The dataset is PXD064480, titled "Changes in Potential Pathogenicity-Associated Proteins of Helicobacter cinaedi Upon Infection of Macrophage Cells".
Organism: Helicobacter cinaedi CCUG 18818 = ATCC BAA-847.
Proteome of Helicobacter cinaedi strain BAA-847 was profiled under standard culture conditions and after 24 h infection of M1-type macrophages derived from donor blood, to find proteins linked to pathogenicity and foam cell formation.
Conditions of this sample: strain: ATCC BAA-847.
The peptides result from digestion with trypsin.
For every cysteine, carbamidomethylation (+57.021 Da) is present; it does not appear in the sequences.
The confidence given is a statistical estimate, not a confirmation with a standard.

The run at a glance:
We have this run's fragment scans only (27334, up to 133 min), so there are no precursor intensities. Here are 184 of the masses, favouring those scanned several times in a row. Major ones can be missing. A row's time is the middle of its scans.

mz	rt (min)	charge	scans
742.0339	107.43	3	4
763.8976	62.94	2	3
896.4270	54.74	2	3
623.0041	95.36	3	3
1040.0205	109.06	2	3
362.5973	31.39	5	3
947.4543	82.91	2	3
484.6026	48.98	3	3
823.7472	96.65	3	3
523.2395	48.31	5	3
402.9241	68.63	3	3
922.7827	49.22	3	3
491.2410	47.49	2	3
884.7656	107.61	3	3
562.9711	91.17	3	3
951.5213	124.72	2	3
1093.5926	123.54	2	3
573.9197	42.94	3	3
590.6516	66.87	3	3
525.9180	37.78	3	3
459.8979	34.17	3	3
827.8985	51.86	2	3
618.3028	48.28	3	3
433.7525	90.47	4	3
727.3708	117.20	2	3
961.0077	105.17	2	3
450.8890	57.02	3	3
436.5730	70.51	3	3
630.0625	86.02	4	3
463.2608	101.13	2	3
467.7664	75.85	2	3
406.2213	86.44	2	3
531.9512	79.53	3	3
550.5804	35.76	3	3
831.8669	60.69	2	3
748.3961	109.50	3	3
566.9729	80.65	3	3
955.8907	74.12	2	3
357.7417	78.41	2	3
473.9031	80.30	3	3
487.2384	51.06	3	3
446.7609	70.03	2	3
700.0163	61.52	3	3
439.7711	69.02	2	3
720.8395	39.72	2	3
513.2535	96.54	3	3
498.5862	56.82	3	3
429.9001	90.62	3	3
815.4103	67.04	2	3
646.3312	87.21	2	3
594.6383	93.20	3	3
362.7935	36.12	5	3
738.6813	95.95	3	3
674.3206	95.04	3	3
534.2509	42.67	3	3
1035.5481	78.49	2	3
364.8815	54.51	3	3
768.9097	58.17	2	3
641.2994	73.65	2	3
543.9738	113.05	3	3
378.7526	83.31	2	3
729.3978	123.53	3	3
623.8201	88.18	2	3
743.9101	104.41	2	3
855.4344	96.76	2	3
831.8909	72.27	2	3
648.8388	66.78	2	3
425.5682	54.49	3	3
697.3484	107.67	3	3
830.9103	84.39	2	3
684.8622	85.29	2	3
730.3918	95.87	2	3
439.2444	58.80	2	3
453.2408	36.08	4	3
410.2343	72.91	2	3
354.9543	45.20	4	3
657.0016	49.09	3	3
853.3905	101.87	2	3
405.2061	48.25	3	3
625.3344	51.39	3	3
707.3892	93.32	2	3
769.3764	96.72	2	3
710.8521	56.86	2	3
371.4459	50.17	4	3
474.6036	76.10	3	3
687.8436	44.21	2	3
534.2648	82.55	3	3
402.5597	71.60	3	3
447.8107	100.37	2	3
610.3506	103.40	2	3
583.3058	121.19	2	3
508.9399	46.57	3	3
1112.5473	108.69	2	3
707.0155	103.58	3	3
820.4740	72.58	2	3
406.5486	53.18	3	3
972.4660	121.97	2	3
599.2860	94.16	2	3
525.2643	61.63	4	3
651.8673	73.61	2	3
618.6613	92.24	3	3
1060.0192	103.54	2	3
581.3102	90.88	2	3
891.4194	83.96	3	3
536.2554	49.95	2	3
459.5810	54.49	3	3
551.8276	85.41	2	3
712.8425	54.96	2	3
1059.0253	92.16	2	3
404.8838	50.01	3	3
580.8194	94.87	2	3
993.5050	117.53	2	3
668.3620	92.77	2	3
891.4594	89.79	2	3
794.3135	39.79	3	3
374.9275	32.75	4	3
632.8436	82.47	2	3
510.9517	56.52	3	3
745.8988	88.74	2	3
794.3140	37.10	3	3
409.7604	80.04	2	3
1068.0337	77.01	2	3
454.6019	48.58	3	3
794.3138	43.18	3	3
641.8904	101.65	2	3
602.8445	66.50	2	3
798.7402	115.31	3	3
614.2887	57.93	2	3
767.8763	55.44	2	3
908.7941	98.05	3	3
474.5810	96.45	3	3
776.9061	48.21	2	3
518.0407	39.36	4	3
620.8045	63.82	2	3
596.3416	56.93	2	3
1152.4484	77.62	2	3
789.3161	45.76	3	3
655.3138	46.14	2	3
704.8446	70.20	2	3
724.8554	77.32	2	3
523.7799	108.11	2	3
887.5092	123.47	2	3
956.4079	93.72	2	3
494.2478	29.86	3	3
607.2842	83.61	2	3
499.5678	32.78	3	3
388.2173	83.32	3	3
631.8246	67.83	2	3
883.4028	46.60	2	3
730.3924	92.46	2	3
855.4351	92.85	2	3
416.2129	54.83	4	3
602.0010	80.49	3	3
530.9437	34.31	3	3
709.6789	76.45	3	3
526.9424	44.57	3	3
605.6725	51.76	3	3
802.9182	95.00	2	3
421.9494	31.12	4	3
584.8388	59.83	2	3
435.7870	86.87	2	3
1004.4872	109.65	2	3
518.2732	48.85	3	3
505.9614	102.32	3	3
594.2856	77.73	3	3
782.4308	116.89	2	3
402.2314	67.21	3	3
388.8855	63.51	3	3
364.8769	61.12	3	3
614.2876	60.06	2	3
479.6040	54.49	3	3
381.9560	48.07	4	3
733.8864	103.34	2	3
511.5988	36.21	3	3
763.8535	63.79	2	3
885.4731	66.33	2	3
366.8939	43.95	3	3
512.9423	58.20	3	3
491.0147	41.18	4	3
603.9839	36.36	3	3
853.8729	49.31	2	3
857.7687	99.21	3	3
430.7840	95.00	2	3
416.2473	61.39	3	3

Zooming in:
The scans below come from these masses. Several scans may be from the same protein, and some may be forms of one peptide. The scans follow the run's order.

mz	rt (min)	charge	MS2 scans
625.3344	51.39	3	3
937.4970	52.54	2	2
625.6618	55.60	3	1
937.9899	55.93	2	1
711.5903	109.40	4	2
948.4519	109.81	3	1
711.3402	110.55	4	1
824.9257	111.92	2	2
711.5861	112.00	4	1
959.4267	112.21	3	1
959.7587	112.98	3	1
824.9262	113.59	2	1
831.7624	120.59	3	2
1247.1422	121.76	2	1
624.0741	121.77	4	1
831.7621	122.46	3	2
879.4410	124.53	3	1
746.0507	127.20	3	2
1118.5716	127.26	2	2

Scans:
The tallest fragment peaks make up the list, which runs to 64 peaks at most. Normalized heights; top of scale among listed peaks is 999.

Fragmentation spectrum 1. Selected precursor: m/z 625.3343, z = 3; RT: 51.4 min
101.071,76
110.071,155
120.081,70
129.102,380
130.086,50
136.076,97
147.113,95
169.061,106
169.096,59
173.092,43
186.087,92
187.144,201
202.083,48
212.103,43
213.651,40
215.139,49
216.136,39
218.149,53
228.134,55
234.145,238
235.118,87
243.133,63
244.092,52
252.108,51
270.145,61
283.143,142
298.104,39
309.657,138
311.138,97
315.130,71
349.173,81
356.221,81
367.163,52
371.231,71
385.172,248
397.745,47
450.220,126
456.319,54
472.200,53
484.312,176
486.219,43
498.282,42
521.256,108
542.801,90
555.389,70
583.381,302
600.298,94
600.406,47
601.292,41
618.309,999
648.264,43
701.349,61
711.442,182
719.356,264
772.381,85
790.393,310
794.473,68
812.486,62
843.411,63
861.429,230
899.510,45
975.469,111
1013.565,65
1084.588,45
Best hit: KLEIVQTSNAATPATDSK
Estimated confidence: 0.99
Source protein: Superoxide dismutase (sodF, A0AAI8MN44)
Ions assigned:
ion	m/z
y(1)	147.11
y(2)	234.15
y(3)	349.17
y(4)	450.22
y(5)	521.26
y(6)	618.31
y(6)++	309.66
y(7)	719.36
y(8)	790.39
y(9)	861.43
y(10)	975.47
b(3)	371.23
b(4)	484.31
b(5)	583.38
b(6)	711.44
b(6)++	356.22
b(7)	812.49
b(8)	899.51
b(9)	1013.57
b(10)	1084.59
b(10)++	542.80
y(1)-H2O	129.10
y(1)-NH3	130.09
y(2)-H2O	216.14
y(6)-H2O	600.30
y(7)-H2O	701.35
y(8)-H2O	772.38
y(9)-H2O	843.41
b(7)-H2O	794.47
b(7)-H2O++	397.75
b(9)-H2O++	498.28
a(4)	456.32
a(5)	555.39
int(PA)	169.10
int(AT)	173.09
int(NA)	186.09
int(SN)	202.08
int(LE-CO)	215.14
int(VQ)	228.13
int(LE)	243.13
int(ATP)	270.15
int(PATD)	385.17
int(PATDS)	472.20
Imm-Q	101.07

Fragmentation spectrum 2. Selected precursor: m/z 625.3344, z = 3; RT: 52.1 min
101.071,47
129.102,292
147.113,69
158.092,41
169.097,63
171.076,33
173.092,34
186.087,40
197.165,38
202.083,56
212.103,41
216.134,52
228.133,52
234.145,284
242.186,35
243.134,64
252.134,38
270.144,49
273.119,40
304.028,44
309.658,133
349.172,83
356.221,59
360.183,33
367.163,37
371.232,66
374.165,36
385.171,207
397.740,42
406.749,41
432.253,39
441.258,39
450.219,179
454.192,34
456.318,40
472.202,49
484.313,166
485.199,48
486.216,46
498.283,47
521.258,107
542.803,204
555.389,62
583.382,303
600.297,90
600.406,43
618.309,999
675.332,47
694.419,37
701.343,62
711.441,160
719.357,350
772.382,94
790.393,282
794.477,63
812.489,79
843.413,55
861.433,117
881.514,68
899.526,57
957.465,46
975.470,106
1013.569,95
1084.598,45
Same precursor as scan 1. The peaks in common include that scan's y(4), y(5), y(6), y(6)++, y(7), y(8), y(9) and y(10).
Best hit: KLEIVQTSNAATPATDSK
Estimated confidence: 0.99
Source protein: Superoxide dismutase (sodF, A0AAI8MN44)
Ions assigned:
ion	m/z
y(1)	147.11
y(2)	234.15
y(3)	349.17
y(4)	450.22
y(5)	521.26
y(6)	618.31
y(6)++	309.66
y(7)	719.36
y(7)++	360.18
y(8)	790.39
y(9)	861.43
y(10)	975.47
b(2)	242.19
b(3)	371.23
b(4)	484.31
b(5)	583.38
b(6)	711.44
b(6)++	356.22
b(7)	812.49
b(7)++	406.75
b(8)	899.53
b(9)	1013.57
b(10)	1084.60
b(10)++	542.80
y(1)-H2O	129.10
y(2)-H2O	216.13
y(6)-H2O	600.30
y(7)-H2O	701.34
y(8)-H2O	772.38
y(9)-H2O	843.41
y(10)-H2O	957.47
b(6)-NH3	694.42
b(7)-H2O	794.48
b(7)-H2O++	397.74
b(8)-H2O	881.51
b(8)-H2O++	441.26
b(9)-H2O++	498.28
a(4)	456.32
a(5)	555.39
int(NA-CO)	158.09
int(PA)	169.10
int(AT)	173.09
int(NA)	186.09
int(SN)	202.08
int(VQ)	228.13
int(LE)	243.13
int(ATP-H2O)	252.13
int(ATP)	270.14
int(SNA)	273.12
int(TSNA)	374.17
int(PATD)	385.17
int(PATDS)	472.20
Imm-Q	101.07

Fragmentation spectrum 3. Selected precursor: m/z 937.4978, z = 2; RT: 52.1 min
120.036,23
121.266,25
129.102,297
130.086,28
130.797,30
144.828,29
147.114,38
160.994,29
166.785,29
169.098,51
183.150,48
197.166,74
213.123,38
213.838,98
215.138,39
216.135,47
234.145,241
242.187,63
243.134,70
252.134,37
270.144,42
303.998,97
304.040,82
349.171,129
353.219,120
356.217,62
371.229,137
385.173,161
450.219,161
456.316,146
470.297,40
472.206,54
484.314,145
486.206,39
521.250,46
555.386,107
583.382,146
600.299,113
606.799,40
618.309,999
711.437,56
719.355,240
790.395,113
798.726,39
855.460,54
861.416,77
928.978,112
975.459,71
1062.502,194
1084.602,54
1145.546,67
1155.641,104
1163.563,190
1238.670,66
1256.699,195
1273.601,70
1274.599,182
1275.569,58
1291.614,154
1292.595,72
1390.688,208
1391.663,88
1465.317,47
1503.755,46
Same neutral mass as scan 1, in a different charge state. Shared peaks include that scan's y(3), y(4), y(5), y(6), y(7), y(8), y(9) and y(10).
Best hit: KLEIVQTSNAATPATDSK
Estimated confidence: 0.99
Source protein: Superoxide dismutase (sodF, A0AAI8MN44)
Ions assigned:
ion	m/z
y(1)	147.11
y(2)	234.15
y(3)	349.17
y(4)	450.22
y(5)	521.25
y(6)	618.31
y(7)	719.36
y(8)	790.40
y(9)	861.42
y(10)	975.46
y(11)	1062.50
y(12)	1163.56
y(13)	1291.61
y(14)	1390.69
y(15)	1503.76
b(2)	242.19
b(3)	371.23
b(4)	484.31
b(5)	583.38
b(6)	711.44
b(10)	1084.60
b(11)	1155.64
b(12)	1256.70
y(1)-H2O	129.10
y(1)-NH3	130.09
y(2)-H2O	216.14
y(6)-H2O	600.30
y(12)-H2O	1145.55
y(13)-H2O	1273.60
y(13)-NH3	1274.60
b(3)-H2O	353.22
b(12)-H2O	1238.67
a(4)	456.32
a(5)	555.39
parent-NH3++	928.98
int(PA)	169.10
int(LE-CO)	215.14
int(LE)	243.13
int(ATP-H2O)	252.13
int(ATP)	270.14
int(LEI)	356.22
int(PATD)	385.17
int(PATDS)	472.21

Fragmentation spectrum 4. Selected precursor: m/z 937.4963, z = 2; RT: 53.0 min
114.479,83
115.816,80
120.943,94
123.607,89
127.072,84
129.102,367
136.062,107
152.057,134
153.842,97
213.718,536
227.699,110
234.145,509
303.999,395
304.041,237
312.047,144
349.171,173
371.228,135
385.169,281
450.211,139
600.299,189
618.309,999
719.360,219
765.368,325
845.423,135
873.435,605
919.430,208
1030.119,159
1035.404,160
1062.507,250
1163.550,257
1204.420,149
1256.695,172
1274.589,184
Same precursor as scan 3. The peaks in common include scan 3's b(12), y(2), y(3), y(4), y(6), y(7), y(11) and y(12).
Best hit: KLEIVQTSNAATPATDSK
Estimated confidence: 0.99
Source protein: Superoxide dismutase (sodF, A0AAI8MN44)
Ions assigned:
ion	m/z
y(2)	234.15
y(3)	349.17
y(4)	450.21
y(6)	618.31
y(7)	719.36
y(11)	1062.51
y(12)	1163.55
b(3)	371.23
b(12)	1256.70
y(1)-H2O	129.10
y(6)-H2O	600.30
y(13)-NH3	1274.59
int(PATD)	385.17

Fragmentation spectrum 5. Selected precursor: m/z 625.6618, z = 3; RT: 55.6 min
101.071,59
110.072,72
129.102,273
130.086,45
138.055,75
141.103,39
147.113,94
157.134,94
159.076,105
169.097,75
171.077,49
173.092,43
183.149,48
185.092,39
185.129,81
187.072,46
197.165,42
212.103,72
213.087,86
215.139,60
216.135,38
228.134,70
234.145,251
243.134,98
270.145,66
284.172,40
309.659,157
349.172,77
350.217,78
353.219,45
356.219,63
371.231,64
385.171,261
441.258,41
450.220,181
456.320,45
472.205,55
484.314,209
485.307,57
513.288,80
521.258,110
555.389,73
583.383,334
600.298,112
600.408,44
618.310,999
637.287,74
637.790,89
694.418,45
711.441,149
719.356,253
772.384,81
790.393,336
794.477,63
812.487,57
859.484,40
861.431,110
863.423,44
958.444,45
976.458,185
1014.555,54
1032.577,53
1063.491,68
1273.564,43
Relative to scan 2, this peptide measures about 0.98 Da heavier. Shared peaks include scan 2's y(3), y(4), y(5), y(6), y(6)++, y(7), y(8) and y(9). Moved by the same mass: scan 2's b(9) to 1014.56, y(10) to 976.46.
Best hit: KLEIVQTSN[+0.9840]AATPATDSK
Estimated confidence: 0.99
Source protein: Superoxide dismutase (sodF, A0AAI8MN44)
Ions assigned:
ion	m/z
y(1)	147.11
y(2)	234.15
y(3)	349.17
y(4)	450.22
y(5)	521.26
y(6)	618.31
y(6)++	309.66
y(7)	719.36
y(8)	790.39
y(9)	861.43
y(10)	976.46
y(11)	1063.49
b(3)	371.23
b(4)	484.31
b(5)	583.38
b(6)	711.44
b(7)	812.49
b(9)	1014.56
y(1)-H2O	129.10
y(1)-NH3	130.09
y(2)-H2O	216.14
y(6)-H2O	600.30
y(8)-H2O	772.38
y(10)-H2O	958.44
b(3)-H2O	353.22
b(6)-NH3	694.42
b(7)-H2O	794.48
b(8)-H2O++	441.26
a(4)	456.32
a(5)	555.39
int(PA-CO)	141.10
int(N[+0.9840]A-CO)	159.08
int(PA)	169.10
int(AT)	173.09
int(N[+0.9840]A)	187.07
int(LE-CO)	215.14
int(VQ)	228.13
int(LE)	243.13
int(ATP)	270.15
int(LEI)	356.22
int(PATD)	385.17
int(PATDS)	472.21
Imm-Q	101.07

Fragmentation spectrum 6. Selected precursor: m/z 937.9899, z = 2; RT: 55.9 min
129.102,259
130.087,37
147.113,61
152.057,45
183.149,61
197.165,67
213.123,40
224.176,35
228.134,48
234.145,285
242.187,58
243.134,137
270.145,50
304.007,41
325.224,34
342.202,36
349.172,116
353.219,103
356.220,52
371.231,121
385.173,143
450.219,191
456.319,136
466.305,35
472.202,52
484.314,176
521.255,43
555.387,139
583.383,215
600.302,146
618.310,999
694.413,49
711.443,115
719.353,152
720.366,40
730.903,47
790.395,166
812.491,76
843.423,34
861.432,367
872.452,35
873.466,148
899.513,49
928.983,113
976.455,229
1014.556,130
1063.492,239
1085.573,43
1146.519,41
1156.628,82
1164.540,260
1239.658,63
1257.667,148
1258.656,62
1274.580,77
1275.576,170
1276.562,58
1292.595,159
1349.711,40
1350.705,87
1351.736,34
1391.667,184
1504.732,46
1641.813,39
The same neutral mass as scan 5, at another charge and at about the same time. The peaks in common include that scan's y(4), y(5), y(6), y(7), y(8), y(9), y(10) and y(11).
Best hit: KLEIVQTSN[+0.9840]AATPATDSK
Estimated confidence: 0.99
Source protein: Superoxide dismutase (sodF, A0AAI8MN44)
Ions assigned:
ion	m/z
y(1)	147.11
y(2)	234.15
y(3)	349.17
y(4)	450.22
y(5)	521.26
y(6)	618.31
y(7)	719.35
y(8)	790.40
y(9)	861.43
y(10)	976.46
y(11)	1063.49
y(12)	1164.54
y(13)	1292.60
y(14)	1391.67
y(15)	1504.73
b(2)	242.19
b(3)	371.23
b(4)	484.31
b(5)	583.38
b(6)	711.44
b(7)	812.49
b(8)	899.51
b(9)	1014.56
b(10)	1085.57
b(11)	1156.63
b(12)	1257.67
b(16)	1641.81
y(1)-H2O	129.10
y(1)-NH3	130.09
y(6)-H2O	600.30
y(9)-H2O	843.42
y(12)-H2O	1146.52
y(13)-H2O	1274.58
y(13)-NH3	1275.58
b(2)-H2O	224.18
b(3)-H2O	353.22
b(4)-H2O	466.31
b(6)-NH3	694.41
b(12)-H2O	1239.66
a(4)	456.32
a(5)	555.39
parent-H2O++	928.98
int(VQ)	228.13
int(LE)	243.13
int(ATP)	270.15
int(EIV)	342.20
int(LEI)	356.22
int(PATD)	385.17
int(PATDS)	472.20

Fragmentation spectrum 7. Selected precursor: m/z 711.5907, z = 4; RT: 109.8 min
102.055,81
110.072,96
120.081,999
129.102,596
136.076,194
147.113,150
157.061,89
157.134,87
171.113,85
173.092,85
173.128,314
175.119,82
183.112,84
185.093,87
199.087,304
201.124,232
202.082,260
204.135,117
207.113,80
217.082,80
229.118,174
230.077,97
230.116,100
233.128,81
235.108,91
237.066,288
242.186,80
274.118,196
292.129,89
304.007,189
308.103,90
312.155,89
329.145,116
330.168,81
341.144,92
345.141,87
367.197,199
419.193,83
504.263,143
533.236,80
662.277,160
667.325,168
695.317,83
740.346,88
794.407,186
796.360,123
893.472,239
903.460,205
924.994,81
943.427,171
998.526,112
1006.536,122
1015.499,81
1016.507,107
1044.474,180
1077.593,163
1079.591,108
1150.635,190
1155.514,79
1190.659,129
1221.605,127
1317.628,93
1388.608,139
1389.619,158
Best hit: KLPYGTNEFGSFLSEQTFEYHYGK with an M+1 precursor
Estimated confidence: 0.90
Source protein: Superoxide dismutase (sodF, A0AAI8MN44)
Ions assigned:
ion	m/z
y(1)	147.11
y(2)	204.14
y(3)	367.20
y(4)	504.26
y(5)	667.33
y(6)	796.36
y(7)	943.43
y(8)	1044.47
y(11)	1388.61
b(2)	242.19
b(8)	903.46
y(1)-H2O	129.10
y(9)-NH3	1155.51
int(FGS-H2O)	274.12
int(FGS)	292.13
int(LSE-H2O)	312.16
int(LSE)	330.17
int(TNE)	345.14
int(PYGT)	419.19
int(PYGTN)	533.24
int(PYGTNE)	662.28
Imm-E	102.06
Imm-H	110.07
Imm-F	120.08
Imm-Y	136.08
y(11) 13C	1389.62

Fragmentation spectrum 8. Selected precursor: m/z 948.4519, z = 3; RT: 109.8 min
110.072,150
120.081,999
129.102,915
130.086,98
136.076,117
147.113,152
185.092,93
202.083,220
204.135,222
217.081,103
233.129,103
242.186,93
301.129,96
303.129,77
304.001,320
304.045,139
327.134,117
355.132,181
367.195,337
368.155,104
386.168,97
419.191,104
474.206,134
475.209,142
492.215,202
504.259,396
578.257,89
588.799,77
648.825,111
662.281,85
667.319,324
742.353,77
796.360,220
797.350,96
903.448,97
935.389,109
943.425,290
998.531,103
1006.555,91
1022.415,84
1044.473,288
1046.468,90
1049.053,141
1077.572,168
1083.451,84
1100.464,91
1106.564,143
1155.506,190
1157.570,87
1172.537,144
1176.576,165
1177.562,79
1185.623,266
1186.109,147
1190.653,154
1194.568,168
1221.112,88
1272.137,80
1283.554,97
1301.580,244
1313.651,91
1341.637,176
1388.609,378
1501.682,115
Best hit: KLPYGTNEFGSFLSEQTFEYHYGK with an M+1 precursor
Estimated confidence: 0.99
Source protein: Superoxide dismutase (sodF, A0AAI8MN44)
Ions assigned:
ion	m/z
y(1)	147.11
y(2)	204.14
y(3)	367.20
y(4)	504.26
y(5)	667.32
y(6)	796.36
y(7)	943.43
y(8)	1044.47
y(9)	1172.54
y(10)	1301.58
y(11)	1388.61
y(12)	1501.68
b(2)	242.19
b(8)	903.45
b(11)	1194.57
b(12)	1341.64
y(1)-H2O	129.10
y(1)-NH3	130.09
y(9)-NH3	1155.51
y(9)-NH3++	578.26
y(10)-H2O	1283.55
y(12)-H2O++	742.35
b(11)-H2O	1176.58
b(11)-NH3	1177.56
b(11)-H2O++	588.80
a(12)	1313.65
int(SE)	217.08
int(YH)	301.13
int(PYGT)	419.19
Imm-H	110.07
Imm-F	120.08
Imm-Y	136.08

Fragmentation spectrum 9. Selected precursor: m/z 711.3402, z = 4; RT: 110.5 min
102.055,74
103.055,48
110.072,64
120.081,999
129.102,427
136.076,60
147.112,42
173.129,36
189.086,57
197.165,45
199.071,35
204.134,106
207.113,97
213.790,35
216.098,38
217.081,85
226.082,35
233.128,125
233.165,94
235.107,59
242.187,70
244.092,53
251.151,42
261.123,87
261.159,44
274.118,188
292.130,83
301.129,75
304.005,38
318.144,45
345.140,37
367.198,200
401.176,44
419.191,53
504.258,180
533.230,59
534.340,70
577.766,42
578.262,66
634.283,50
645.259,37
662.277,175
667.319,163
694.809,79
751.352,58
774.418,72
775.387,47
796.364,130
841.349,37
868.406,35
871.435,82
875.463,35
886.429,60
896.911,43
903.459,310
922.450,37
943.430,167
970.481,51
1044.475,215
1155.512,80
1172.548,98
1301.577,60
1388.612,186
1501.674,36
Best hit: KLPYGTNEFGSFLSEQTFEYHYGK
Estimated confidence: 0.99
Source protein: Superoxide dismutase (sodF, A0AAI8MN44)
Ions assigned:
ion	m/z
y(1)	147.11
y(2)	204.13
y(3)	367.20
y(4)	504.26
y(5)	667.32
y(6)	796.36
y(7)	943.43
y(8)	1044.48
y(9)	1172.55
y(10)	1301.58
y(11)	1388.61
y(11)++	694.81
y(12)++	751.35
y(14)++	868.41
y(15)++	896.91
b(2)	242.19
b(7)	774.42
b(8)	903.46
y(1)-H2O	129.10
y(9)-NH3	1155.51
y(9)-H2O++	577.77
y(9)-NH3++	578.26
b(8)-NH3	886.43
a(8)	875.46
int(SE-CO)	189.09
int(SE-H2O)	199.07
int(SF-CO)	207.11
int(TN)	216.10
int(SE)	217.08
int(NE-H2O)	226.08
int(PY-CO)	233.13
int(FL-CO)	233.17
int(SF)	235.11
int(NE)	244.09
int(PY)	261.12
int(FL)	261.16
int(FGS-H2O)	274.12
int(FGS)	292.13
int(YH)	301.13
int(PYG)	318.14
int(TNE)	345.14
int(PYGT)	419.19
int(PYGTNE)	662.28
Imm-E	102.06
Imm-H	110.07
Imm-F	120.08
Imm-Y	136.08

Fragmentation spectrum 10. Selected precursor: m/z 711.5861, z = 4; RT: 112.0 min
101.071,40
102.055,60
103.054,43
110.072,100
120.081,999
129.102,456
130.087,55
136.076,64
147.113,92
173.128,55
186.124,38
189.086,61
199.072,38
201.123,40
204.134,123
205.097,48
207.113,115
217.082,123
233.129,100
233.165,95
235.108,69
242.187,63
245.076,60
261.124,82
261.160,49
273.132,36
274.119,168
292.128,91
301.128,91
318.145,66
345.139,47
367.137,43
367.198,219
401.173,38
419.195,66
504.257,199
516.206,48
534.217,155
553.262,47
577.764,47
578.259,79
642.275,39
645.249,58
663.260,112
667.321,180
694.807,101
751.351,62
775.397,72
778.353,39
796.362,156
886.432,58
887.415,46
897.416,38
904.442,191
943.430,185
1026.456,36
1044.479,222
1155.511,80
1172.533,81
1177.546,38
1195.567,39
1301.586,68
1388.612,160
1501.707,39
Relative to scan 9, the neutral mass is about 0.98 Da heavier. Recurring here: that scan's y(6), y(7), y(8), y(9), y(10), y(11), y(11)++ and y(12)++. Shifted by that mass: scan 9's b(7) to 775.40, b(8) to 904.44.
Best hit: KLPYGTN[+0.9840]EFGSFLSEQTFEYHYGK
Estimated confidence: 0.90
Source protein: Superoxide dismutase (sodF, A0AAI8MN44)
Ions assigned:
ion	m/z
y(1)	147.11
y(2)	204.13
y(3)	367.20
y(4)	504.26
y(5)	667.32
y(6)	796.36
y(7)	943.43
y(8)	1044.48
y(9)	1172.53
y(10)	1301.59
y(11)	1388.61
y(11)++	694.81
y(12)	1501.71
y(12)++	751.35
b(2)	242.19
b(7)	775.40
b(8)	904.44
b(11)	1195.57
y(1)-H2O	129.10
y(1)-NH3	130.09
y(2)-H2O	186.12
y(6)-H2O	778.35
y(9)-NH3	1155.51
y(9)-H2O++	577.76
y(9)-NH3++	578.26
b(8)-H2O	886.43
b(8)-NH3	887.42
b(11)-H2O	1177.55
int(LS-CO)	173.13
int(TN[+0.9840]-CO)	189.09
int(TN[+0.9840]-H2O)	199.07
int(LS)	201.12
int(FG)	205.10
int(SF-CO)	207.11
int(TN[+0.9840])	217.08
int(PY-CO)	233.13
int(FL-CO)	233.17
int(SF)	235.11
int(N[+0.9840]E)	245.08
int(PY)	261.12
int(FL)	261.16
int(YH-CO)	273.13
int(FGS-H2O)	274.12
int(FGS)	292.13
int(YH)	301.13
int(PYG)	318.15
int(SEQ)	345.14
int(PYGT)	419.20
int(PYGTN[+0.9840])	534.22
int(PYGTN[+0.9840]E)	663.26
Imm-Q	101.07
Imm-E	102.06
Imm-H	110.07
Imm-F	120.08
Imm-Y	136.08

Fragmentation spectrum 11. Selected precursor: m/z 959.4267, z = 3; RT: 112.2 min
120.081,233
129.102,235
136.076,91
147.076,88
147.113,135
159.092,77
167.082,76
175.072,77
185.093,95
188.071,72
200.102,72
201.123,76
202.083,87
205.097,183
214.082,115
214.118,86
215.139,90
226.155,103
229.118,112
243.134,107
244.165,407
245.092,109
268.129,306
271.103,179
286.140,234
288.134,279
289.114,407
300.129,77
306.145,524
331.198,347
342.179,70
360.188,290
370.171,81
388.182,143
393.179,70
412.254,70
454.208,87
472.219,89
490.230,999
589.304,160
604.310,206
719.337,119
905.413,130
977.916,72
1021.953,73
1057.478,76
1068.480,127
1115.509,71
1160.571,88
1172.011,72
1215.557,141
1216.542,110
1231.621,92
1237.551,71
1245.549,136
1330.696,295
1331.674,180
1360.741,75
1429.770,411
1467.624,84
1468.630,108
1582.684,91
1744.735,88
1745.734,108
Best hit: SSGGVFNNAAQVYNHDFYWDCISPK
Estimated confidence: 0.99
Source protein: Superoxide dismutase (sodF, A0AAI8MN44)
Ions assigned:
ion	m/z
y(1)	147.11
y(2)	244.17
y(3)	331.20
y(5)	604.31
y(6)	719.34
y(8)	1068.48
y(9)	1215.56
y(11)	1467.62
y(13)	1744.74
y(16)++	1021.95
y(17)++	1057.48
b(2)	175.07
b(4)	289.11
b(5)	388.18
b(10)	905.41
y(1)-H2O	129.10
y(2)-H2O	226.16
b(3)-H2O	214.08
b(4)-H2O	271.10
b(5)-H2O	370.17
b(12)-NH3	1115.51
b(18)-NH3++	977.92
a(2)	147.08
a(5)	360.19
int(SGG)	202.08
int(GGV)	214.12
int(NNA)	300.13
Imm-F	120.08
Imm-Y	136.08
Imm-W	159.09
y(11) 13C	1468.63
y(13) 13C	1745.73

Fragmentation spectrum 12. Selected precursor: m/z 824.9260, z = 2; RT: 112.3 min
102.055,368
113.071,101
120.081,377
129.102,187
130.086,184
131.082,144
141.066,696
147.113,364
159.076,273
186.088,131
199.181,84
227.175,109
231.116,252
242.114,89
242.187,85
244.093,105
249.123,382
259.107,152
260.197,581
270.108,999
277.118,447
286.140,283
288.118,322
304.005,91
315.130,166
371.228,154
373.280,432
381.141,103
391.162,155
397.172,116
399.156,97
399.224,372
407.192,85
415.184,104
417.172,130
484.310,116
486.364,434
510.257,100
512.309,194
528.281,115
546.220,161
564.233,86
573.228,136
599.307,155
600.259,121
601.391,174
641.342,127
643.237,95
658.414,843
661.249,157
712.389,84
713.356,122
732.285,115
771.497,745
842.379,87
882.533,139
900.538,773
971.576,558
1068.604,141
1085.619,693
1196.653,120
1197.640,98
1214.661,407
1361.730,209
Best hit: GTEFENAELGDIILK
Estimated confidence: 0.99
Source protein: Superoxide dismutase (sodF, A0AAI8MN44)
Ions assigned:
ion	m/z
y(1)	147.11
y(2)	260.20
y(3)	373.28
y(4)	486.36
y(5)	601.39
y(6)	658.41
y(7)	771.50
y(8)	900.54
y(9)	971.58
y(10)	1085.62
y(11)	1214.66
y(12)	1361.73
b(2)	159.08
b(3)	288.12
b(5)	564.23
y(1)-H2O	129.10
y(1)-NH3	130.09
y(2)-H2O	242.19
y(8)-H2O	882.53
y(11)-H2O	1196.65
y(11)-NH3	1197.64
b(2)-H2O	141.07
b(3)-H2O	270.11
b(4)-H2O	417.17
b(5)-H2O	546.22
b(6)-NH3	661.25
b(7)-NH3	732.29
a(2)	131.08
int(NA)	186.09
int(II-CO)	199.18
int(II)	227.18
int(EN)	244.09
int(EF-CO)	249.12
int(EF-H2O)	259.11
int(EF)	277.12
int(LGD)	286.14
int(ENA)	315.13
int(FEN)	391.16
int(LGDI)	399.22
int(ELGD)	415.18
Imm-E	102.06
Imm-F	120.08

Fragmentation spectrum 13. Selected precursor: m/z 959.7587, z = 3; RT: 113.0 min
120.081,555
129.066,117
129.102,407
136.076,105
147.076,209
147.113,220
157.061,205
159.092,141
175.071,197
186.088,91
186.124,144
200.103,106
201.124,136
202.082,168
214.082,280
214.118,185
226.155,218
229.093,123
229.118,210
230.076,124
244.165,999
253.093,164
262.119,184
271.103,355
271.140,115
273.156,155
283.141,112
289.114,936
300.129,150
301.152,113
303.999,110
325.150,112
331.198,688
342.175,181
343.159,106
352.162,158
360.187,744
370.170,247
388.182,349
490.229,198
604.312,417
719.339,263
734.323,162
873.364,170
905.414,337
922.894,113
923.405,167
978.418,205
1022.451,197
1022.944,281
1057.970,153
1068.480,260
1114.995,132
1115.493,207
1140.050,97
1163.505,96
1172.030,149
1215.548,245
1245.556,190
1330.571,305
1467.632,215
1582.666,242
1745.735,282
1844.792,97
Compared with scan 11, this peptide measures about 1.00 Da heavier. Shared peaks include that scan's y(1), y(2), y(3), y(5), y(6), y(8), y(9) and y(11). Moved by the same mass, divided by the ion's charge: scan 11's y(13) to 1745.74, y(16)++ to 1022.45, y(17)++ to 1057.97.
Best hit: SSGGVFNNAAQVYN[+0.9840]HDFYWDCISPK
Estimated confidence: 0.99
Source protein: Superoxide dismutase (sodF, A0AAI8MN44)
Ions assigned:
ion	m/z
y(1)	147.11
y(2)	244.17
y(3)	331.20
y(5)	604.31
y(6)	719.34
y(8)	1068.48
y(9)	1215.55
y(10)	1330.57
y(11)	1467.63
y(11)++	734.32
y(12)	1582.67
y(13)	1745.74
y(13)++	873.36
y(14)	1844.79
y(14)++	922.89
y(16)++	1022.45
y(17)++	1057.97
y(18)++	1115.00
y(20)++	1245.56
b(2)	175.07
b(4)	289.11
b(5)	388.18
b(10)	905.41
y(1)-H2O	129.10
y(2)-H2O	226.16
y(19)-NH3++	1163.51
b(2)-H2O	157.06
b(3)-H2O	214.08
b(4)-H2O	271.10
b(5)-H2O	370.17
b(18)-NH3++	978.42
a(2)	147.08
a(5)	360.19
int(NA)	186.09
int(AQ)	200.10
int(IS)	201.12
int(SGG)	202.08
int(GGV)	214.12
int(NN)	229.09
int(N[+0.9840]H)	253.09
int(FN)	262.12
int(AAQ)	271.14
int(NNA)	300.13
int(SGGV)	301.15
Imm-F	120.08
Imm-Y	136.08
Imm-W	159.09
y(16)++ 13C	1022.94
y(18)++ 13C	1115.49

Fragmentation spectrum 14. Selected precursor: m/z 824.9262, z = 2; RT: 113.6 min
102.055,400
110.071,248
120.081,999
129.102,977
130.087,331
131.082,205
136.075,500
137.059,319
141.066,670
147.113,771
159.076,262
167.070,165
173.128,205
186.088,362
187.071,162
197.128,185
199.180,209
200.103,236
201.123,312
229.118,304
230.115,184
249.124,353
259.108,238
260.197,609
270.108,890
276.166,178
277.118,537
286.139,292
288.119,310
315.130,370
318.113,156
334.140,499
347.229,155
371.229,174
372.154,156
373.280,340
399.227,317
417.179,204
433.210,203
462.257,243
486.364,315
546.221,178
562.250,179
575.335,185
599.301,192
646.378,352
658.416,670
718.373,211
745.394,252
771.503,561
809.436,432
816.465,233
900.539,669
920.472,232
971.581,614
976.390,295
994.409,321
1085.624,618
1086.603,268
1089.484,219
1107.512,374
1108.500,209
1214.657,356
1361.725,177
The same precursor as scan 12. The peaks in common include scan 12's y(4), y(6), y(7), y(8), y(9), y(10), y(11) and y(12).
Best hit: GTEFENAELGDIILK
Estimated confidence: 0.99
Source protein: Superoxide dismutase (sodF, A0AAI8MN44)
Ions assigned:
ion	m/z
y(1)	147.11
y(2)	260.20
y(3)	373.28
y(4)	486.36
y(6)	658.42
y(7)	771.50
y(8)	900.54
y(9)	971.58
y(10)	1085.62
y(11)	1214.66
y(12)	1361.73
b(2)	159.08
b(3)	288.12
y(1)-H2O	129.10
y(1)-NH3	130.09
b(2)-H2O	141.07
b(3)-H2O	270.11
b(4)-H2O	417.18
b(5)-H2O	546.22
a(2)	131.08
int(NA)	186.09
int(DI-CO)	201.12
int(DI)	229.12
int(EF-CO)	249.12
int(EF-H2O)	259.11
int(EF)	277.12
int(LGD)	286.14
int(ENA)	315.13
Imm-E	102.06
Imm-F	120.08

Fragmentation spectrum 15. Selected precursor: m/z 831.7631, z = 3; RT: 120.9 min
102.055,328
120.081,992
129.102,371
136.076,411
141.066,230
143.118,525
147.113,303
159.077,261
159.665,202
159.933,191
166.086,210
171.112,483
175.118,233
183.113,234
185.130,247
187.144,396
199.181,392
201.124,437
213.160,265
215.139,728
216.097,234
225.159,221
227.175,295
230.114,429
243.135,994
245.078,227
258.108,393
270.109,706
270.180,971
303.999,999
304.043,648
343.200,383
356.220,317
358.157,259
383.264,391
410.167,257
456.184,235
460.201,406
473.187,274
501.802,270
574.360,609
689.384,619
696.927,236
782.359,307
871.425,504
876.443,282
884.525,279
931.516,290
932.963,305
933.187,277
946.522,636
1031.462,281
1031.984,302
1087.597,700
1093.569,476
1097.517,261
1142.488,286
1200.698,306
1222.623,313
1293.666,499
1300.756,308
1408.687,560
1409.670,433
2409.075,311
Best hit: ASELSAALSAAIDAEFGSLDGLKEK
Estimated confidence: 0.90
Source protein: Superoxide dismutase (sodF, A0AAI8MN44)
Ions assigned:
ion	m/z
y(1)	147.11
y(5)	574.36
y(6)	689.38
y(9)	946.52
y(10)	1093.57
y(11)	1222.62
y(12)	1293.67
y(13)	1408.69
b(2)	159.08
y(1)-H2O	129.10
b(2)-H2O	141.07
b(3)-H2O	270.11
int(SAA)	230.11
int(LSAA)	343.20
Imm-E	102.06
Imm-F	120.08

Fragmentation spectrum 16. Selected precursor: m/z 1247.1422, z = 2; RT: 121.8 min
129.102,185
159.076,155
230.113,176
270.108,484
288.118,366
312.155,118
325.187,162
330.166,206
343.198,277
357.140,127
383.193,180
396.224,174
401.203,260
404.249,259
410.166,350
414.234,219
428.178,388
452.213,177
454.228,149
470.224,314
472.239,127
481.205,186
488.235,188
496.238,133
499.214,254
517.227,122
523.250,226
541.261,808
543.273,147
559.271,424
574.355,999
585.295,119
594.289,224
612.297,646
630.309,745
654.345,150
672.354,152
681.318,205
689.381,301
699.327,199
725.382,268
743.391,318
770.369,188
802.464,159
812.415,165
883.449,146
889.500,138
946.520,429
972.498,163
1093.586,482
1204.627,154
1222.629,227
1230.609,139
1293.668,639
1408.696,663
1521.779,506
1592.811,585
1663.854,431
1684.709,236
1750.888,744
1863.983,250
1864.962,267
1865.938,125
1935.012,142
The same neutral mass as scan 15, at another charge. Shared peaks include scan 15's b(2), y(5), y(6), y(9), y(10), y(11), y(12) and y(13).
Best hit: ASELSAALSAAIDAEFGSLDGLKEK
Estimated confidence: 0.99
Source protein: Superoxide dismutase (sodF, A0AAI8MN44)
Ions assigned:
ion	m/z
y(3)	404.25
y(5)	574.36
y(6)	689.38
y(7)	802.46
y(8)	889.50
y(9)	946.52
y(10)	1093.59
y(11)	1222.63
y(12)	1293.67
y(13)	1408.70
y(14)	1521.78
y(15)	1592.81
y(16)	1663.85
y(17)	1750.89
y(18)	1863.98
y(19)	1935.01
b(2)	159.08
b(3)	288.12
b(4)	401.20
b(5)	488.24
b(6)	559.27
b(7)	630.31
b(8)	743.39
b(11)	972.50
y(1)-H2O	129.10
y(6)-NH3	672.35
y(11)-H2O	1204.63
b(3)-H2O	270.11
b(4)-H2O	383.19
b(5)-H2O	470.22
b(6)-H2O	541.26
b(7)-H2O	612.30
b(8)-H2O	725.38
b(9)-H2O	812.42
b(10)-H2O	883.45
int(SAA)	230.11
int(SEL-H2O)	312.16
int(SEL)	330.17
int(LSAA)	343.20
int(DGLK)	414.23

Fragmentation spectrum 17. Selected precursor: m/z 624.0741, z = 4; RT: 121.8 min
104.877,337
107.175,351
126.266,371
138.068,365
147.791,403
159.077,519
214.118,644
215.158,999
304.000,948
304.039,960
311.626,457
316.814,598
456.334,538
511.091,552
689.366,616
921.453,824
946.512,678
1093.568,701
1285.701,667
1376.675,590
The same neutral mass as scan 15, at another charge. Shared peaks include scan 15's b(2), y(9) and y(10).
Best hit: ASELSAALSAAIDAEFGSLDGLKEK
Estimated confidence: 0.60
Source protein: Superoxide dismutase (sodF, A0AAI8MN44), if the peptide is right
Ions assigned:
ion	m/z
y(9)	946.51
y(10)	1093.57
b(2)	159.08

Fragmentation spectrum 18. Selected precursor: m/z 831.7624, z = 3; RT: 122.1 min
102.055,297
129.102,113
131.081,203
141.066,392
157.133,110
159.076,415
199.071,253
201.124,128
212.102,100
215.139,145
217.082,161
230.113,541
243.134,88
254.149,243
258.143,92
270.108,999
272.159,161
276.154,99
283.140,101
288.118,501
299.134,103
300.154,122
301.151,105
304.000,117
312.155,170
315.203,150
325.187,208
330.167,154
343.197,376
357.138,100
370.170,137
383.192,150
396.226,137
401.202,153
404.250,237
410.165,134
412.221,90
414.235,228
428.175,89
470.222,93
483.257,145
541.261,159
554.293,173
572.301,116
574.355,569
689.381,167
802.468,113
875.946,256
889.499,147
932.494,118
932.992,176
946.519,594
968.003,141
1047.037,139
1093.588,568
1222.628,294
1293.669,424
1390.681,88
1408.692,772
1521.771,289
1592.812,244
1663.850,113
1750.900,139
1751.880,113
The same precursor as scan 15. The peaks in common include scan 15's b(2), y(5), y(6), y(9), y(10), y(11), y(12) and y(13).
Best hit: ASELSAALSAAIDAEFGSLDGLKEK
Estimated confidence: 0.99
Source protein: Superoxide dismutase (sodF, A0AAI8MN44)
Ions assigned:
ion	m/z
y(2)	276.15
y(3)	404.25
y(5)	574.36
y(6)	689.38
y(7)	802.47
y(8)	889.50
y(9)	946.52
y(10)	1093.59
y(11)	1222.63
y(12)	1293.67
y(13)	1408.69
y(14)	1521.77
y(15)	1592.81
y(16)	1663.85
y(17)++	875.95
y(18)++	932.49
y(19)++	968.00
y(21)++	1047.04
b(2)	159.08
b(3)	288.12
b(4)	401.20
y(1)-H2O	129.10
y(2)-H2O	258.14
y(13)-H2O	1390.68
b(2)-H2O	141.07
b(3)-H2O	270.11
b(4)-H2O	383.19
b(5)-H2O	470.22
b(6)-H2O	541.26
a(2)	131.08
int(SE-H2O)	199.07
int(LS)	201.12
int(SAA-H2O)	212.10
int(EL-CO)	215.14
int(SE)	217.08
int(SAA)	230.11
int(EL)	243.13
int(LSA-H2O)	254.15
int(LSA)	272.16
int(AID)	300.15
int(SEL-H2O)	312.16
int(SEL)	330.17
int(LSAA)	343.20
int(DGLK)	414.24
Imm-E	102.06
y(18)++ 13C	932.99

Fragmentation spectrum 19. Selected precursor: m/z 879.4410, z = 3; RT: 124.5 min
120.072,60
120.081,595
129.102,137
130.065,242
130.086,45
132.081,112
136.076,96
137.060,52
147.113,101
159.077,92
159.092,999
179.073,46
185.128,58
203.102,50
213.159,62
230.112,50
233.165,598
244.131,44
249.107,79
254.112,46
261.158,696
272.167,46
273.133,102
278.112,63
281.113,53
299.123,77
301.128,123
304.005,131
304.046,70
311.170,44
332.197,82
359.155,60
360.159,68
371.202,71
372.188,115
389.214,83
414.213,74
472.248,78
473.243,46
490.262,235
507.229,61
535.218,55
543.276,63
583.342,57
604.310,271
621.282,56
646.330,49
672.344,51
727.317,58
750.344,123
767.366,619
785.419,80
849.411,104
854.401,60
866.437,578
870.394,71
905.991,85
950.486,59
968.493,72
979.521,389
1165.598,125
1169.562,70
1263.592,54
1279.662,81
Best hit: FLASSTTLFGSGWNWLVYNTQNK with an M+2 precursor
Estimated confidence: 0.99
Source protein: Superoxide dismutase (sodF, A0AAI8MN44)
Ions assigned:
ion	m/z
y(1)	147.11
y(3)	389.21
y(4)	490.26
y(5)	604.31
y(6)	767.37
y(7)	866.44
y(8)	979.52
y(9)	1165.60
b(2)	261.16
b(3)	332.20
y(1)-H2O	129.10
y(1)-NH3	130.09
y(2)-NH3	244.13
y(3)-H2O	371.20
y(3)-NH3	372.19
y(4)-H2O	472.25
y(6)-NH3	750.34
y(7)-NH3	849.41
a(2)	233.17
int(AS)	159.08
int(LA)	185.13
int(TT)	203.10
int(LV)	213.16
int(TQ)	230.11
int(WN-CO)	273.13
int(YN)	278.11
int(WN)	301.13
int(NWL)	414.21
Imm-F	120.08
Imm-Y	136.08
Imm-W	159.09

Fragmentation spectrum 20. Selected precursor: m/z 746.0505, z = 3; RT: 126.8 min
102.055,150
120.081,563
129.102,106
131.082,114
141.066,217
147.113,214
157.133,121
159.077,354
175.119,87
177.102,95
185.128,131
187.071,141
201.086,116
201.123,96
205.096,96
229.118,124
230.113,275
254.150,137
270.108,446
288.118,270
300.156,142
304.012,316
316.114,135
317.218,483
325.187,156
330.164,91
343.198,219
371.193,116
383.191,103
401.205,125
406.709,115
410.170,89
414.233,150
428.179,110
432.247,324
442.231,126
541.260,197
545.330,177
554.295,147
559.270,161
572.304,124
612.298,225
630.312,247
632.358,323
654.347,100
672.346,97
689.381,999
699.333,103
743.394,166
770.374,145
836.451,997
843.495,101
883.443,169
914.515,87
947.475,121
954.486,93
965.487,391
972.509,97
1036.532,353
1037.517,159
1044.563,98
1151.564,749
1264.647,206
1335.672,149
Relative to scan 18, the neutral mass is about 257.14 Da lighter. The peaks in common include scan 18's b(2), b(3) and b(4). Shifted by that mass: scan 18's y(3) to 147.11 (y(1) here), y(5) to 317.22 (y(3) here), y(6) to 432.25 (y(4) here), y(7) to 545.33 (y(5) here), y(8) to 632.36 (y(6) here).
Best hit: ASELSAALSAAIDAEFGSLDGLK
Estimated confidence: 0.99
Source protein: Superoxide dismutase (sodF, A0AAI8MN44)
Ions assigned:
ion	m/z
y(1)	147.11
y(3)	317.22
y(4)	432.25
y(5)	545.33
y(6)	632.36
y(7)	689.38
y(8)	836.45
y(9)	965.49
y(10)	1036.53
y(11)	1151.56
y(12)	1264.65
y(13)	1335.67
b(2)	159.08
b(3)	288.12
b(4)	401.21
b(6)	559.27
b(7)	630.31
b(8)	743.39
b(11)	972.51
y(1)-H2O	129.10
y(4)-H2O	414.23
y(7)-NH3	672.35
y(9)-H2O	947.48
b(2)-H2O	141.07
b(3)-H2O	270.11
b(4)-H2O	383.19
b(6)-H2O	541.26
b(7)-H2O	612.30
b(10)-H2O	883.44
b(11)-H2O	954.49
a(2)	131.08
int(AL-CO)	157.13
int(FG-CO)	177.10
int(AL)	185.13
int(DA)	187.07
int(AE)	201.09
int(LS)	201.12
int(FG)	205.10
int(ID)	229.12
int(SAA)	230.11
int(AID)	300.16
int(DAE)	316.11
int(SEL)	330.16
int(LSAA)	343.20
int(AAID)	371.19
Imm-E	102.06
Imm-F	120.08

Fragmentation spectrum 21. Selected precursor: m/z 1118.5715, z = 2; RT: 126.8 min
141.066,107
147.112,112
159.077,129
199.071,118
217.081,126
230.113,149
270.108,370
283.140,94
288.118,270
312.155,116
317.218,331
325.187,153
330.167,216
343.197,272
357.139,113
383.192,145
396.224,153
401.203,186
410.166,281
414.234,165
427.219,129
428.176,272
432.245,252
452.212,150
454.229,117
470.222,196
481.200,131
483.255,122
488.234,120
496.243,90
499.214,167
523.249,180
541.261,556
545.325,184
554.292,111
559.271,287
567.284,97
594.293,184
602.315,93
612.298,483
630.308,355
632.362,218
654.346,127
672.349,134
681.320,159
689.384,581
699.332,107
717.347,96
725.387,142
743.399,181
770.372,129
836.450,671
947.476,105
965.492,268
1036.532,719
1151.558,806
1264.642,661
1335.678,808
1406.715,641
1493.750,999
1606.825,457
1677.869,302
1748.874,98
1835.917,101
The same neutral mass as scan 20, in a different charge state and at about the same time. Shared peaks include that scan's y(6), y(7), y(8), y(9), y(10), y(11), y(12) and y(13).
Best hit: ASELSAALSAAIDAEFGSLDGLK
Estimated confidence: 0.99
Source protein: Superoxide dismutase (sodF, A0AAI8MN44)
Ions assigned:
ion	m/z
y(1)	147.11
y(3)	317.22
y(4)	432.25
y(5)	545.33
y(6)	632.36
y(7)	689.38
y(8)	836.45
y(9)	965.49
y(10)	1036.53
y(11)	1151.56
y(12)	1264.64
y(13)	1335.68
y(14)	1406.72
y(15)	1493.75
y(16)	1606.83
y(17)	1677.87
b(2)	159.08
b(3)	288.12
b(4)	401.20
b(5)	488.23
b(6)	559.27
b(7)	630.31
b(8)	743.40
y(4)-H2O	414.23
y(7)-NH3	672.35
y(9)-H2O	947.48
b(2)-H2O	141.07
b(3)-H2O	270.11
b(4)-H2O	383.19
b(5)-H2O	470.22
b(6)-H2O	541.26
b(7)-H2O	612.30
b(8)-H2O	725.39
a(7)	602.32
int(SE-H2O)	199.07
int(SE)	217.08
int(SAA)	230.11
int(SEL-H2O)	312.16
int(SEL)	330.17
int(LSAA)	343.20

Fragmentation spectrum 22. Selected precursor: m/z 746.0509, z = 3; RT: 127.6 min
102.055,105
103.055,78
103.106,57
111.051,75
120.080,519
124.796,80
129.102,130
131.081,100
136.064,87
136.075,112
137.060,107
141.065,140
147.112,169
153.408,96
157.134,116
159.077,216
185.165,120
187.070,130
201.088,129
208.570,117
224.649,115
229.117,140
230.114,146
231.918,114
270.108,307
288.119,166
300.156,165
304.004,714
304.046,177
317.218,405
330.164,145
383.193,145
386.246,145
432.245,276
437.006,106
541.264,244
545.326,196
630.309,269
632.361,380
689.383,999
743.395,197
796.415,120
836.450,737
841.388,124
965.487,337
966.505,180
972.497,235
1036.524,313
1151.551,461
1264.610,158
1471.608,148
The same precursor as scan 20. Recurring here: that scan's y(4), y(5), y(6), y(7), y(8), y(9), y(10) and y(11).
Best hit: ASELSAALSAAIDAEFGSLDGLK
Estimated confidence: 0.99
Source protein: Superoxide dismutase (sodF, A0AAI8MN44)
Ions assigned:
ion	m/z
y(1)	147.11
y(3)	317.22
y(4)	432.25
y(5)	545.33
y(6)	632.36
y(7)	689.38
y(8)	836.45
y(9)	965.49
y(10)	1036.52
y(11)	1151.55
b(2)	159.08
b(3)	288.12
b(7)	630.31
b(8)	743.40
b(11)	972.50
y(1)-H2O	129.10
y(20)-NH3++	966.51
b(2)-H2O	141.07
b(3)-H2O	270.11
b(4)-H2O	383.19
b(6)-H2O	541.26
a(2)	131.08
int(DA)	187.07
int(AE)	201.09
int(ID)	229.12
int(SAA)	230.11
int(AID)	300.16
int(SEL)	330.16
Imm-E	102.06
Imm-F	120.08

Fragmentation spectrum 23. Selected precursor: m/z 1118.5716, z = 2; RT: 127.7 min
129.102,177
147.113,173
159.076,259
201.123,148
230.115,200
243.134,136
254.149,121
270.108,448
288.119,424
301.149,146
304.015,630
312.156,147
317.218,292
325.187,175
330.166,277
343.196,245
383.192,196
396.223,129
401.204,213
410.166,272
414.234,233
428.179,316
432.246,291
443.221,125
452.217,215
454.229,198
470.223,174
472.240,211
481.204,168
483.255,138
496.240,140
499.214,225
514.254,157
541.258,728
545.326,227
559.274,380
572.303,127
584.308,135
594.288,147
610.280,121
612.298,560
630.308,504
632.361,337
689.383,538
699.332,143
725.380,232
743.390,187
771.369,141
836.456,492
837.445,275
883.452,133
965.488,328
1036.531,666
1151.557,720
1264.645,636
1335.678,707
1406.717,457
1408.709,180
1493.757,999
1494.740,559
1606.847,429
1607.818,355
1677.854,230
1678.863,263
The same precursor as scan 21. Shared peaks include scan 21's y(10), y(11), y(12), y(13), y(14), y(15), y(16) and y(17).
Best hit: ASELSAALSAAIDAEFGSLDGLK
Estimated confidence: 0.99
Source protein: Superoxide dismutase (sodF, A0AAI8MN44)
Ions assigned:
ion	m/z
y(1)	147.11
y(3)	317.22
y(4)	432.25
y(5)	545.33
y(6)	632.36
y(7)	689.38
y(8)	836.46
y(9)	965.49
y(10)	1036.53
y(11)	1151.56
y(12)	1264.65
y(13)	1335.68
y(14)	1406.72
y(15)	1493.76
y(16)	1606.85
y(17)	1677.85
b(2)	159.08
b(3)	288.12
b(4)	401.20
b(6)	559.27
b(7)	630.31
b(8)	743.39
y(1)-H2O	129.10
y(4)-H2O	414.23
b(3)-H2O	270.11
b(4)-H2O	383.19
b(5)-H2O	470.22
b(6)-H2O	541.26
b(7)-H2O	612.30
b(8)-H2O	725.38
b(10)-H2O	883.45
int(LS)	201.12
int(SAA)	230.12
int(EL)	243.13
int(SEL-H2O)	312.16
int(SEL)	330.17
int(LSAA)	343.20
y(17) 13C	1678.86

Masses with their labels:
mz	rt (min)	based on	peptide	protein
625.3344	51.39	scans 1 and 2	KLEIVQTSNAATPATDSK	sodF
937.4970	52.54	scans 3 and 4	KLEIVQTSNAATPATDSK	sodF
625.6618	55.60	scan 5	KLEIVQTSN[+0.9840]AATPATDSK	sodF
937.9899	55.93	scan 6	KLEIVQTSN[+0.9840]AATPATDSK	sodF
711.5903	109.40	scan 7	KLPYGTNEFGSFLSEQTFEYHYGK with an M+1 precursor	sodF
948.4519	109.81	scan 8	KLPYGTNEFGSFLSEQTFEYHYGK with an M+1 precursor	sodF
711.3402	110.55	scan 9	KLPYGTNEFGSFLSEQTFEYHYGK	sodF
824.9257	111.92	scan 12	GTEFENAELGDIILK	sodF
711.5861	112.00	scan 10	KLPYGTN[+0.9840]EFGSFLSEQTFEYHYGK	sodF
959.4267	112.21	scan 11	SSGGVFNNAAQVYNHDFYWDCISPK	sodF
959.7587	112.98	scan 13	SSGGVFNNAAQVYN[+0.9840]HDFYWDCISPK	sodF
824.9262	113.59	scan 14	GTEFENAELGDIILK	sodF
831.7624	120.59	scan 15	ASELSAALSAAIDAEFGSLDGLKEK	sodF
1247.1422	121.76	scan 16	ASELSAALSAAIDAEFGSLDGLKEK	sodF
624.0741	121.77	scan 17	ASELSAALSAAIDAEFGSLDGLKEK (uncertain)	sodF, if the peptide is right
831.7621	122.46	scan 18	ASELSAALSAAIDAEFGSLDGLKEK	sodF
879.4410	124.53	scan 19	FLASSTTLFGSGWNWLVYNTQNK with an M+2 precursor	sodF
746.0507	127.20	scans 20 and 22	ASELSAALSAAIDAEFGSLDGLK	sodF
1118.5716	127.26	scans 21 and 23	ASELSAALSAAIDAEFGSLDGLK	sodF

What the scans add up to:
- Scans 1, 2, 3, 4, 5, 6, 7, 8, 9, 10, 11, 12, 13, 14, 15, 16, 18, 19, 20, 21, 22 and 23: 7 peptides of Superoxide dismutase (sodF, A0AAI8MN44). These scans cover residues 6-29 and 44-149 of its 212 residues. Scan 17 may belong here too.